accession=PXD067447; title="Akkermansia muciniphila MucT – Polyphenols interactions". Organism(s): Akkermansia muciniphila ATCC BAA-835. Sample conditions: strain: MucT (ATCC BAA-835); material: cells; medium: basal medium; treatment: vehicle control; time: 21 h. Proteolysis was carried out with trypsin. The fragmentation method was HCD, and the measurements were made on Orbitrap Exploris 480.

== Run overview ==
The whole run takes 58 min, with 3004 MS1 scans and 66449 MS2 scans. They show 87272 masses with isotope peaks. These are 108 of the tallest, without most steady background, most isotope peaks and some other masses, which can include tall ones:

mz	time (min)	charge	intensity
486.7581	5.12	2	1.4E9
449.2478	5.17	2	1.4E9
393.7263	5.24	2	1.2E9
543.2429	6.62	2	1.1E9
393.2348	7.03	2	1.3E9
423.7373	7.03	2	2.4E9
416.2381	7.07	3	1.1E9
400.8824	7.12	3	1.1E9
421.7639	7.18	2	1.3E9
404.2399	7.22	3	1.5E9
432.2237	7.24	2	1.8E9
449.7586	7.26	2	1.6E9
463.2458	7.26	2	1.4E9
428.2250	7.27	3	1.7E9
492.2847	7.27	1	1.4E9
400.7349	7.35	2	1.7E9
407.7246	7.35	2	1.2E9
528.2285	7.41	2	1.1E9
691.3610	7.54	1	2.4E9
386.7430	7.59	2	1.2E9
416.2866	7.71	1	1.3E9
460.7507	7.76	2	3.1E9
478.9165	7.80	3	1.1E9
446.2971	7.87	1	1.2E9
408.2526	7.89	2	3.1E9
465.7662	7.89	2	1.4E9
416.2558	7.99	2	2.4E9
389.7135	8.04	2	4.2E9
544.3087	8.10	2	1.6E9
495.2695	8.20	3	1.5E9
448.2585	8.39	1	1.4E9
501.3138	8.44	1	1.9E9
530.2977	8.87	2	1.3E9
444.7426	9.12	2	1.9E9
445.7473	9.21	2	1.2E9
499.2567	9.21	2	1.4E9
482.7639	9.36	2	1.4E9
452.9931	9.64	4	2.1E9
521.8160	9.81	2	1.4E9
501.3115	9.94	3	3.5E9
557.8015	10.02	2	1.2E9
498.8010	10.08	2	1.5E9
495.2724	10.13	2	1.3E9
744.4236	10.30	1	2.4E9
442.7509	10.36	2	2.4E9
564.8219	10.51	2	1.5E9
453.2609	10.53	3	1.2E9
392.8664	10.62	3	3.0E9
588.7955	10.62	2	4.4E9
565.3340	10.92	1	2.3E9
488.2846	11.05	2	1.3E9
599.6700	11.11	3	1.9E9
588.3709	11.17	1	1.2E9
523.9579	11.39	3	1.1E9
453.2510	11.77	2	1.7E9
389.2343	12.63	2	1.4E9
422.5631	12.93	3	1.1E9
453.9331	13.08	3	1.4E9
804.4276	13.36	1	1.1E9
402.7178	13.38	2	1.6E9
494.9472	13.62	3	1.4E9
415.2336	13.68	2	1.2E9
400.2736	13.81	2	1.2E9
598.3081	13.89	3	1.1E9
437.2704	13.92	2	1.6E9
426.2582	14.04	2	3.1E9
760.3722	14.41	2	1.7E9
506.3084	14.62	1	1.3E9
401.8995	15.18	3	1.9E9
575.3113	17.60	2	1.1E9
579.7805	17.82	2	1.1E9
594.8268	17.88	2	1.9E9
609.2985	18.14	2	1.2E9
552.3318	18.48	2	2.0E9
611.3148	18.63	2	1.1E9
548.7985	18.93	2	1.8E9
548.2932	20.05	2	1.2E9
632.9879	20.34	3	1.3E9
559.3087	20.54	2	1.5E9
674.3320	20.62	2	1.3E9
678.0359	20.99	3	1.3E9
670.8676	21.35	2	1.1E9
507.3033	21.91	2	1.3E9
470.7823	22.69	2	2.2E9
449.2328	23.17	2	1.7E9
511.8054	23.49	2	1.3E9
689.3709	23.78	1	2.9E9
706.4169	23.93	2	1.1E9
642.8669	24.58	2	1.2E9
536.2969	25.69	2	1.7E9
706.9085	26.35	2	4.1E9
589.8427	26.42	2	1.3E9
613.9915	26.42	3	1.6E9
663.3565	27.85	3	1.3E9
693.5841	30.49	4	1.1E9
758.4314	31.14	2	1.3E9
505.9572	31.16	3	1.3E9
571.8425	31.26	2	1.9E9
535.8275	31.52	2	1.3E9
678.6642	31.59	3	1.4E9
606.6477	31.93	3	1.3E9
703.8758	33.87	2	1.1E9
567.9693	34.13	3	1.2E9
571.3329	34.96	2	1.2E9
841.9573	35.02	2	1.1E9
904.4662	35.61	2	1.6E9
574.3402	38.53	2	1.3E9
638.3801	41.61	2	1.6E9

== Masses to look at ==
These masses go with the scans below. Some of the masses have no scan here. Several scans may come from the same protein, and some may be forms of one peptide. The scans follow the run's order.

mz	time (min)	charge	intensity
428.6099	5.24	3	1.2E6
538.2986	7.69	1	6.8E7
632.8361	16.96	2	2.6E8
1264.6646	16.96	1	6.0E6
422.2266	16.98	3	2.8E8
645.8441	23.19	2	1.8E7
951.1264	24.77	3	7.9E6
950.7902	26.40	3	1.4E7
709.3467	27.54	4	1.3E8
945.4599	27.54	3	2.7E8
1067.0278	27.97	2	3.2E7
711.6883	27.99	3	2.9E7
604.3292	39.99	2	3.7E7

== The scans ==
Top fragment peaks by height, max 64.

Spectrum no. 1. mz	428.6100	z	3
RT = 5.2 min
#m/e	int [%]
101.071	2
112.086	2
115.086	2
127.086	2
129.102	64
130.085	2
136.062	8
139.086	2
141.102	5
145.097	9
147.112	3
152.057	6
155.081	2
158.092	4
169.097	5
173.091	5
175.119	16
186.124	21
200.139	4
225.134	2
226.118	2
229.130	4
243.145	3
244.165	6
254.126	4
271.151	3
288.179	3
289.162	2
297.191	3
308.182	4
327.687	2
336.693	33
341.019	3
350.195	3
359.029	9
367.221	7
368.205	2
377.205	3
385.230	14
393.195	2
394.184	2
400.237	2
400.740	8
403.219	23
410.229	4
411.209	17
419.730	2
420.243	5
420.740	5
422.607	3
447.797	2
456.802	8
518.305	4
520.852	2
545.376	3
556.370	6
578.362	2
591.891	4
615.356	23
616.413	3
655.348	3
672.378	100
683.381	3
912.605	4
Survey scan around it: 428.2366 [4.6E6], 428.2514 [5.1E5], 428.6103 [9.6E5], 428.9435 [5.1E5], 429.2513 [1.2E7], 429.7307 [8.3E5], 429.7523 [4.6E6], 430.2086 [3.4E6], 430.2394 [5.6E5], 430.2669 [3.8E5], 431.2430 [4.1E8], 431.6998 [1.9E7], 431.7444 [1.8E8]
Identified fragments: {"129.102": "y1-H2O", "130.085": "y1-NH3", "145.097": "a2", "147.112": "y1", "155.081": "b2-H2O", "173.091": "b2", "226.118": "b3-H2O", "422.607": "prec-H2O^3", "456.802": "y9^2", "520.852": "y10^2", "545.376": "y5", "556.370": "y11^2", "591.891": "y12^2", "616.413": "y6", "912.605": "y9"}
Interpretation: TAAKPAKAAAKKK 0.90
From: Peptidase M42 family protein (Amuc_0867, B2UQG5)
Probably mixed in: GKGPSQKR (2+, m/z 429.25): y1 175.119, b2 186.124, b3 243.145, y4 518.305, y5 615.356, y6 672.378, b7 683.381

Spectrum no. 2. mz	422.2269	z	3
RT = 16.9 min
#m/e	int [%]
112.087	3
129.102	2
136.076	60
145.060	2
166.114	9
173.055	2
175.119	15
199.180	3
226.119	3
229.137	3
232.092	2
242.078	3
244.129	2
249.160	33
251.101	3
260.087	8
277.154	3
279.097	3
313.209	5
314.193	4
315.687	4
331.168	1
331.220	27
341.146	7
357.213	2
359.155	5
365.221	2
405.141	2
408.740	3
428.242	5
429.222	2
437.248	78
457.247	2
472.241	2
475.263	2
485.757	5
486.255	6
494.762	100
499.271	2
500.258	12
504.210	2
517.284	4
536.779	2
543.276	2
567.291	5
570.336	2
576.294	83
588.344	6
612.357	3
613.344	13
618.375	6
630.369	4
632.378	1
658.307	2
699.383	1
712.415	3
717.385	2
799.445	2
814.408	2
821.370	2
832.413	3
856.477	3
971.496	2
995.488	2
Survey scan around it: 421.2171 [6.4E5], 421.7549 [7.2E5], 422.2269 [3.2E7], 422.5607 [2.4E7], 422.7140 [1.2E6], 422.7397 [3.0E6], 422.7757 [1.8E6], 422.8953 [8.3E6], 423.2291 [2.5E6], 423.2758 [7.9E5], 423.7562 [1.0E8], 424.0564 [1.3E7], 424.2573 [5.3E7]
Identified fragments: {"112.087": "Imm-R-NH3", "136.076": "Imm-Y", "145.060": "int GS", "166.114": "y2^2", "173.055": "int DG", "175.119": "y1", "226.119": "int GSV-H2O", "242.078": "int DGS-H2O", "244.129": "int GSV", "249.160": "a2", "251.101": "int YD-CO", "260.087": "int DGS", "277.154": "b2", "279.097": "int YD", "313.209": "y2-H2O", "314.193": "y2-NH3", "315.687": "y5^2", "331.220": "y2", "357.213": "int GSVI", "359.155": "int DGSV", "365.221": "y6^2", "408.740": "y7^2", "429.222": "y3-NH3", "437.248": "y8^2", "485.757": "y9-H2O^2", "486.255": "y9-H2O^2 13C", "494.762": "y9^2", "499.271": "y4-H2O", "500.258": "y4-NH3", "517.284": "y4", "536.779": "b10-H2O^2", "567.291": "y10-H2O^2", "576.294": "y10^2", "612.357": "y5-H2O", "613.344": "y5-NH3", "630.369": "y5", "712.415": "y6-NH3", "799.445": "y7-NH3", "971.496": "y9-NH3"}
Interpretation: LYDGSVIADRR 0.99
From: Peptidase M42 family protein (Amuc_0867, B2UQG5)

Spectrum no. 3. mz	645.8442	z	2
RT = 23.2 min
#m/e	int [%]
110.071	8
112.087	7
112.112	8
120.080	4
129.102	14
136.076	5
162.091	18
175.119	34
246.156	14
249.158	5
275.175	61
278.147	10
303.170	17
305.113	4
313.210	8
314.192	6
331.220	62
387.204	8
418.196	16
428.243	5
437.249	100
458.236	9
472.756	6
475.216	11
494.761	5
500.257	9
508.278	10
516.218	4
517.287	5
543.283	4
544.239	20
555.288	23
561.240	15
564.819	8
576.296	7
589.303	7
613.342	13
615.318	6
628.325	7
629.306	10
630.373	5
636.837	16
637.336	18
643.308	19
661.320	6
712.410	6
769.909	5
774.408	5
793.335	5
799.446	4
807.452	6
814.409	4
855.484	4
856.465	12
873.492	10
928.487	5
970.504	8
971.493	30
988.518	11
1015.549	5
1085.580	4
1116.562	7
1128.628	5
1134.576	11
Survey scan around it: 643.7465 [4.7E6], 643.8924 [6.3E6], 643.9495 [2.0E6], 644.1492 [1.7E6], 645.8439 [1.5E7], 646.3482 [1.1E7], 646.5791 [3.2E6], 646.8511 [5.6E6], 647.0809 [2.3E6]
Compared with scan 2, the neutral mass is about 26.01 Da heavier. Recurring here: that scan's y1, y2, y4, y5, y8^2, y9^2 and y10^2. Shifted by that mass: scan 2's b2 to 303.170.
Identified fragments: {"112.087": "Imm-R-NH3", "112.112": "a1", "136.076": "Imm-Y", "175.119": "y1", "275.175": "a2", "303.170": "b2", "313.210": "y2-H2O", "314.192": "y2-NH3", "331.220": "y2", "418.196": "b3", "428.243": "y3-H2O", "437.249": "y8^2", "475.216": "b4", "494.761": "y9^2", "500.257": "y4-NH3", "517.287": "y4", "544.239": "b5-H2O", "576.296": "y10^2", "613.342": "y5-NH3", "630.373": "y5", "636.837": "prec-H2O^2", "637.336": "prec-NH3^2", "643.308": "b6-H2O", "661.320": "b6", "712.410": "y6-NH3", "774.408": "b7", "799.446": "y7-NH3", "855.484": "y8-H2O", "856.465": "y8-NH3", "873.492": "y8", "970.504": "y9-H2O", "971.493": "y9-NH3", "988.518": "y9", "1116.562": "b10"}
Interpretation: (+26)-LYDGSVIADRR 0.85
From: Peptidase M42 family protein (Amuc_0867, B2UQG5)

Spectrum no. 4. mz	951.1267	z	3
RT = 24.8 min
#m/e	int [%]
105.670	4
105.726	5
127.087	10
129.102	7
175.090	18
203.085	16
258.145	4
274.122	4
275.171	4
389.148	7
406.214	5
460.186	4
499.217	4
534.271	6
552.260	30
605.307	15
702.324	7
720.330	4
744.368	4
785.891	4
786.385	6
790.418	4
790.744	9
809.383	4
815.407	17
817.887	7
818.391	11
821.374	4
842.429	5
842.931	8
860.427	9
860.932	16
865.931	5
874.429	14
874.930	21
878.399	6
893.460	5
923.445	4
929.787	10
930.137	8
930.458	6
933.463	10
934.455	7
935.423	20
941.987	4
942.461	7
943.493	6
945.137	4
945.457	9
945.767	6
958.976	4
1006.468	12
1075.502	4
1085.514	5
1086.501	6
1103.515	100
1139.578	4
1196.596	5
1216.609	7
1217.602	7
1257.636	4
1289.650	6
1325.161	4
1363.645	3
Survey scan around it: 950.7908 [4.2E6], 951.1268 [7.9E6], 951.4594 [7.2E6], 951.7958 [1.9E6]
Identified fragments: {"129.102": "y1-H2O", "175.090": "a2", "203.085": "b2", "258.145": "y2-NH3", "274.122": "b3", "275.171": "y2", "389.148": "b4", "406.214": "y3", "460.186": "b5", "499.217": "int PAGGTD", "534.271": "y5", "552.260": "y12^2", "605.307": "y6", "702.324": "b7", "720.330": "y7", "744.368": "b13^2", "815.407": "b8", "817.887": "b14^2", "818.391": "b14^2 13C", "821.374": "y8", "874.429": "b15^2", "874.930": "b15^2 13C", "878.399": "y9", "935.423": "y10", "943.493": "b9", "1006.468": "y11", "1085.514": "y12-H2O", "1103.515": "y12", "1216.609": "y13", "1217.602": "y13 13C", "1257.636": "b11", "1363.645": "y14"}
Interpretation: AMADANKIKWQTEM(ox)LPAGGTDAGAMQK with an M+1 precursor 0.90
From: Peptidase M42 family protein (Amuc_0867, B2UQG5)

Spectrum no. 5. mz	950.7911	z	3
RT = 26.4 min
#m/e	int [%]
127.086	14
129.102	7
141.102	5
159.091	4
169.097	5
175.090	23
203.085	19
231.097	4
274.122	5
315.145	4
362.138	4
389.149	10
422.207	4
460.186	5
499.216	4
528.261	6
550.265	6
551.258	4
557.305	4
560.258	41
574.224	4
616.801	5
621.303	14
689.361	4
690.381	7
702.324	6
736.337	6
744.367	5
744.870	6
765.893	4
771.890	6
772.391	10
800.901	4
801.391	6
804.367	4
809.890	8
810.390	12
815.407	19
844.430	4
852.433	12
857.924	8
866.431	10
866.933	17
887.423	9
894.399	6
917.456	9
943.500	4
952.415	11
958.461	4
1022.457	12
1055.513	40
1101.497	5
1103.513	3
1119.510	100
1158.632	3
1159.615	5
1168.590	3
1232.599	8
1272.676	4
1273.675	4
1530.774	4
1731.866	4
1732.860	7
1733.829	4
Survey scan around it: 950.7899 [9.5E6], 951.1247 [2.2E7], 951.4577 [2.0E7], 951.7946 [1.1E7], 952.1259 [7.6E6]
Identified fragments: {"129.102": "y1-H2O", "141.102": "int PA-CO", "159.091": "Imm-W", "169.097": "int PA", "175.090": "a2", "203.085": "b2", "231.097": "int TE", "274.122": "b3", "315.145": "int WQ", "362.138": "int TEM", "389.149": "b4", "422.207": "y3", "460.186": "b5", "499.216": "int PAGGTD", "528.261": "y12-CH4SO^2", "550.265": "y5", "551.258": "y12-H2O^2", "557.305": "y6-CH4SO", "560.258": "y12^2", "574.224": "b6", "616.801": "y13^2", "621.303": "y6", "702.324": "b7", "736.337": "y7", "744.367": "b13^2", "744.870": "b13^2 13C", "809.890": "b14^2", "810.390": "b14^2 13C", "815.407": "b8", "857.924": "b15-NH3^2", "866.431": "b15^2", "866.933": "b15^2 13C", "887.423": "y10-CH4SO", "894.399": "y9", "943.500": "b9", "958.461": "y11-CH4SO", "1022.457": "y11", "1055.513": "y12-CH4SO", "1101.497": "y12-H2O", "1119.510": "y12", "1168.590": "y13-CH4SO", "1232.599": "y13", "1731.866": "b15", "1732.860": "b15 13C"}
Interpretation: AMADANKIKWQTEMLPAGGTDAGAM(ox)QK 0.99
From: Peptidase M42 family protein (Amuc_0867, B2UQG5)

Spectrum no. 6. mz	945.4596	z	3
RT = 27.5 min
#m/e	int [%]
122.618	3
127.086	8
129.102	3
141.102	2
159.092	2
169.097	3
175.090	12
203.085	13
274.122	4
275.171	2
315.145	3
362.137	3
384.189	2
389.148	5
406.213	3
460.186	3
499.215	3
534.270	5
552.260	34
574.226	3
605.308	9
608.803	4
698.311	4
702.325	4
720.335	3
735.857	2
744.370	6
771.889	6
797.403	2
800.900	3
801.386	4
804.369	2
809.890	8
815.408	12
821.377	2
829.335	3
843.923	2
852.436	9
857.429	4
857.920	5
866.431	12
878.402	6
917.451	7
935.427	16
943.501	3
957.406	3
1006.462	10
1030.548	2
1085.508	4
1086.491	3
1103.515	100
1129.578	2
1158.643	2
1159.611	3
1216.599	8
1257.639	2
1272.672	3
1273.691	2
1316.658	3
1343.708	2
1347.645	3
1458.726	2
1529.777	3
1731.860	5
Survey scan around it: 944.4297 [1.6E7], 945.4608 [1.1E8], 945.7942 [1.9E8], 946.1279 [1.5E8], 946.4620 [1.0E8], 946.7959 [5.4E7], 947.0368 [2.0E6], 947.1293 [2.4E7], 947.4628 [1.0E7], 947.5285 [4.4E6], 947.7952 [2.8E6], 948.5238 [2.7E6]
Compared with scan 5, this peptide measures about 15.99 Da lighter. Recurring here: scan 5's b6, b7, b8, b9, b13^2, b14^2, b15 and b15^2. Moved by the same mass: that scan's y3 to 406.213, y5 to 534.270, y6 to 605.308, y7 to 720.335, y9 to 878.402.
Identified fragments: {"129.102": "y1-H2O", "141.102": "int PA-CO", "159.092": "Imm-W", "169.097": "int PA", "175.090": "a2", "203.085": "b2", "274.122": "b3", "275.171": "y2", "315.145": "int WQ", "362.137": "int TEM", "384.189": "int PAGGT", "389.148": "b4", "406.213": "y3", "460.186": "b5", "499.215": "int PAGGTD", "534.270": "y5", "552.260": "y12^2", "574.226": "b6", "605.308": "y6", "608.803": "y13^2", "702.325": "b7", "720.335": "y7", "735.857": "b13-NH3^2", "744.370": "b13^2", "797.403": "b8-H2O", "809.890": "b14^2", "815.408": "b8", "821.377": "y8", "857.429": "b15-H2O^2", "857.920": "b15-NH3^2", "866.431": "b15^2", "878.402": "y9", "935.427": "y10", "943.501": "b9", "1006.462": "y11", "1085.508": "y12-H2O", "1086.491": "y12-NH3", "1103.515": "y12", "1129.578": "b10", "1216.599": "y13", "1257.639": "b11", "1347.645": "y14", "1731.860": "b15"}
Interpretation: AMADANKIKWQTEMLPAGGTDAGAMQK 0.99
From: Peptidase M42 family protein (Amuc_0867, B2UQG5)

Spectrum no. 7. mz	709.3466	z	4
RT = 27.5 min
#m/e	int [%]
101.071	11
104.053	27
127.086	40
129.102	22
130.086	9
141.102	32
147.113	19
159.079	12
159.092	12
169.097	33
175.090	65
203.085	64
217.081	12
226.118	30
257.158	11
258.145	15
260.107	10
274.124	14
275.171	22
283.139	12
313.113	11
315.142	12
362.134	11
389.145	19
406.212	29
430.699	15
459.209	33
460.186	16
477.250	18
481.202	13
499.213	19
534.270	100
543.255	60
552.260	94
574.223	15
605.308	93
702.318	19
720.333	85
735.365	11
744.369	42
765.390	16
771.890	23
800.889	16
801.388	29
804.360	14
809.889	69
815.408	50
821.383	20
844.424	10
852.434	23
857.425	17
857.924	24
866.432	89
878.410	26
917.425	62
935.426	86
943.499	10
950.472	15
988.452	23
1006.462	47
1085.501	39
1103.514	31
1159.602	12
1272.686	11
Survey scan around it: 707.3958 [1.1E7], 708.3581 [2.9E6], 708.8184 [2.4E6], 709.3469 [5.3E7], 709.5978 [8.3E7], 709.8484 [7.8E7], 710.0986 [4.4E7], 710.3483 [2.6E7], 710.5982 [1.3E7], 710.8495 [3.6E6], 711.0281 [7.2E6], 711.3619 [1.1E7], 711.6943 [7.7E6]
Same neutral mass as scan 6, in a different charge state and at about the same time. Shared peaks include that scan's y6, y7, y8, y9, y10, y11, y12 and y12^2.
Identified fragments: {"101.071": "Imm-Q", "104.053": "Imm-M", "129.102": "y1-H2O", "130.086": "y1-NH3", "141.102": "int PA-CO", "147.113": "y1", "159.092": "Imm-W", "169.097": "int PA", "175.090": "a2", "203.085": "b2", "217.081": "int TD", "226.118": "int PAG", "258.145": "y2-NH3", "260.107": "int MQ", "274.124": "b3", "275.171": "y2", "283.139": "int PAGG", "315.142": "int WQ", "389.145": "b4", "406.212": "y3", "430.699": "y9-H2O^2", "459.209": "y10-H2O^2", "460.186": "b5", "477.250": "y4", "499.213": "int PAGGTD", "534.270": "y5", "543.255": "y12-H2O^2", "552.260": "y12^2", "574.223": "b6", "605.308": "y6", "702.318": "b7", "720.333": "y7", "735.365": "b13-H2O^2", "744.369": "b13^2", "800.889": "b14-H2O^2", "801.388": "b14-H2O^2 13C", "804.360": "y8-NH3", "809.889": "b14^2", "815.408": "b8", "821.383": "y8", "857.425": "b15-H2O^2", "857.924": "b15-NH3^2", "866.432": "b15^2", "878.410": "y9", "935.426": "y10", "943.499": "b9", "950.472": "b17^2", "988.452": "y11-H2O", "1006.462": "y11", "1085.501": "y12-H2O", "1103.514": "y12"}
Interpretation: AMADANKIKWQTEMLPAGGTDAGAMQK 0.99
From: Peptidase M42 family protein (Amuc_0867, B2UQG5)

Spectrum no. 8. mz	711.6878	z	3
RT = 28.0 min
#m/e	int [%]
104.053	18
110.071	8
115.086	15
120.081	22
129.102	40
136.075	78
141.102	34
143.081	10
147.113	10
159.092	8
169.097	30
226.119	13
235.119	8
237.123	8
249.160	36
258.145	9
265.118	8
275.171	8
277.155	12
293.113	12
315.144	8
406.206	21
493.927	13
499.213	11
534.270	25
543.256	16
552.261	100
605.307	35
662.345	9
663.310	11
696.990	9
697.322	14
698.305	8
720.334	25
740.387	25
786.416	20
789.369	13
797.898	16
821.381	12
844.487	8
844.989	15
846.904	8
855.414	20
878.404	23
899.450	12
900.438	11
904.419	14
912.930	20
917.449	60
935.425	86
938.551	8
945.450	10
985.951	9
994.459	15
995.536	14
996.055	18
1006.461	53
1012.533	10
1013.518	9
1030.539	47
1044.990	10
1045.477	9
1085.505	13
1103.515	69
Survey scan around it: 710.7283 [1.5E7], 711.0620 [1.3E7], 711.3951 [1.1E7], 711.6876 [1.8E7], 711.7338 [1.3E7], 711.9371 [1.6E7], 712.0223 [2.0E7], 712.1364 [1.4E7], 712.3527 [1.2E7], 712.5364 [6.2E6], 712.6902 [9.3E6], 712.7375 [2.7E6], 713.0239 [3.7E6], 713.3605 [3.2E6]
Relative to scan 6, the neutral mass is about 701.32 Da lighter. Shared peaks include that scan's y6, y7, y8, y9, y10, y11, y12 and y12^2. Moved by the same mass: scan 6's b15 to 1030.539 (b8 here).
Identified fragments: {"104.053": "Imm-M", "129.102": "y1-H2O", "141.102": "int PA-CO", "147.113": "y1", "159.092": "Imm-W", "169.097": "int PA", "226.119": "int PAG", "258.145": "y2-NH3", "275.171": "y2", "315.144": "int WQ", "499.213": "int PAGGTD", "534.270": "y5", "543.256": "y12-H2O^2", "552.261": "y12^2", "605.307": "y6", "720.334": "y7", "786.416": "b6", "789.369": "y16^2", "821.381": "y8", "855.414": "b17-H2O^2", "878.404": "y9", "899.450": "b7-H2O", "917.449": "b7", "935.425": "y10", "1006.461": "y11", "1012.533": "b8-H2O", "1013.518": "b8-NH3", "1030.539": "b8", "1085.505": "y12-H2O", "1103.515": "y12"}
Interpretation: IKWQTEMLPAGGTDAGAMQK 0.99
From: Peptidase M42 family protein (Amuc_0867, B2UQG5)

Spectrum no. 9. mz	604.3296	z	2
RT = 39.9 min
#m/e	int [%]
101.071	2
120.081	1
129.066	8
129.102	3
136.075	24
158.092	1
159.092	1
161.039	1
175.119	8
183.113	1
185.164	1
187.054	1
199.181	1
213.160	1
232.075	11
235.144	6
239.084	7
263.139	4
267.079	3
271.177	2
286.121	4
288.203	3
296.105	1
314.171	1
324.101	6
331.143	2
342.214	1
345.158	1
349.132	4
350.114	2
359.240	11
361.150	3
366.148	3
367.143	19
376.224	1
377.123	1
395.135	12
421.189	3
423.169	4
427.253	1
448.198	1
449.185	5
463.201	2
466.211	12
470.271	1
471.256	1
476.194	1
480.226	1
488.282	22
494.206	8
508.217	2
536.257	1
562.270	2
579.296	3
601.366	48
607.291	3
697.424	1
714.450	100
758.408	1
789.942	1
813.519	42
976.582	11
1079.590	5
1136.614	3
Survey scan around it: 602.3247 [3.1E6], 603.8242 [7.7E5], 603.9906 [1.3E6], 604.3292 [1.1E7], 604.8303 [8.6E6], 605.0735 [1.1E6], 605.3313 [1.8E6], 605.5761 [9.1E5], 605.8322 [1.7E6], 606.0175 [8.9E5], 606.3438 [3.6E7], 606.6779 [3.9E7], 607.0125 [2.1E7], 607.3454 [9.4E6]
Identified fragments: {"101.071": "a2", "129.066": "b2", "136.075": "Imm-Y", "158.092": "y1-NH3", "161.039": "int GC", "175.119": "y1", "185.164": "int VL-CO", "213.160": "int VL", "232.075": "b3", "235.144": "int YV-CO", "239.084": "int CY-CO", "263.139": "int YV", "267.079": "int CY", "271.177": "y2-NH3", "288.203": "y2", "314.171": "int IEA", "324.101": "int GCY", "342.214": "y3-NH3", "359.240": "y3", "366.148": "int CYV", "367.143": "a4", "376.224": "int YVL", "377.123": "b4-H2O", "395.135": "b4", "423.169": "int GCYV", "427.253": "int LIEA", "466.211": "a5", "470.271": "y4-H2O", "471.256": "y4-NH3", "476.194": "b5-H2O", "488.282": "y4", "494.206": "b5", "579.296": "a6", "601.366": "y5", "607.291": "b6", "697.424": "y6-NH3", "714.450": "y6", "813.519": "y7", "976.582": "y8", "1079.590": "y9", "1136.614": "y10"}
Interpretation: AGCYVLIEALR 0.99
From: Peptidase M42 family protein (Amuc_0867, B2UQG5)

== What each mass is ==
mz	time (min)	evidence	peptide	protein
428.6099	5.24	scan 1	TAAKPAKAAAKKK	Peptidase M42 family protein (B2UQG5)
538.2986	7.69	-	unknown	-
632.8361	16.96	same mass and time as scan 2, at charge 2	LYDGSVIADRR	Peptidase M42 family protein (B2UQG5)
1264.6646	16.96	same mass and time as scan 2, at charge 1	LYDGSVIADRR	Peptidase M42 family protein (B2UQG5)
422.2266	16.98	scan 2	LYDGSVIADRR	Peptidase M42 family protein (B2UQG5)
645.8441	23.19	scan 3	(+26)-LYDGSVIADRR	Peptidase M42 family protein (B2UQG5)
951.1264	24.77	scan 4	AMADANKIKWQTEM(ox)LPAGGTDAGAMQK with an M+1 precursor	Peptidase M42 family protein (B2UQG5)
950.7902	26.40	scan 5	AMADANKIKWQTEMLPAGGTDAGAM(ox)QK	Peptidase M42 family protein (B2UQG5)
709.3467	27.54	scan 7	AMADANKIKWQTEMLPAGGTDAGAMQK	Peptidase M42 family protein (B2UQG5)
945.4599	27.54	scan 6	AMADANKIKWQTEMLPAGGTDAGAMQK	Peptidase M42 family protein (B2UQG5)
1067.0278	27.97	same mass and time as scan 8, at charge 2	IKWQTEMLPAGGTDAGAMQK	Peptidase M42 family protein (B2UQG5)
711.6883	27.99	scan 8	IKWQTEMLPAGGTDAGAMQK	Peptidase M42 family protein (B2UQG5)
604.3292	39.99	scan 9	AGCYVLIEALR	Peptidase M42 family protein (B2UQG5)

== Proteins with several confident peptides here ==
- Scans 1, 2, 3, 4, 5, 6, 7, 8 and 9: 5 peptides of Peptidase M42 family protein (Amuc_0867, B2UQG5). These scans cover residues 175-185, 256-266, 273-299 and 367-379 of its 382 residues.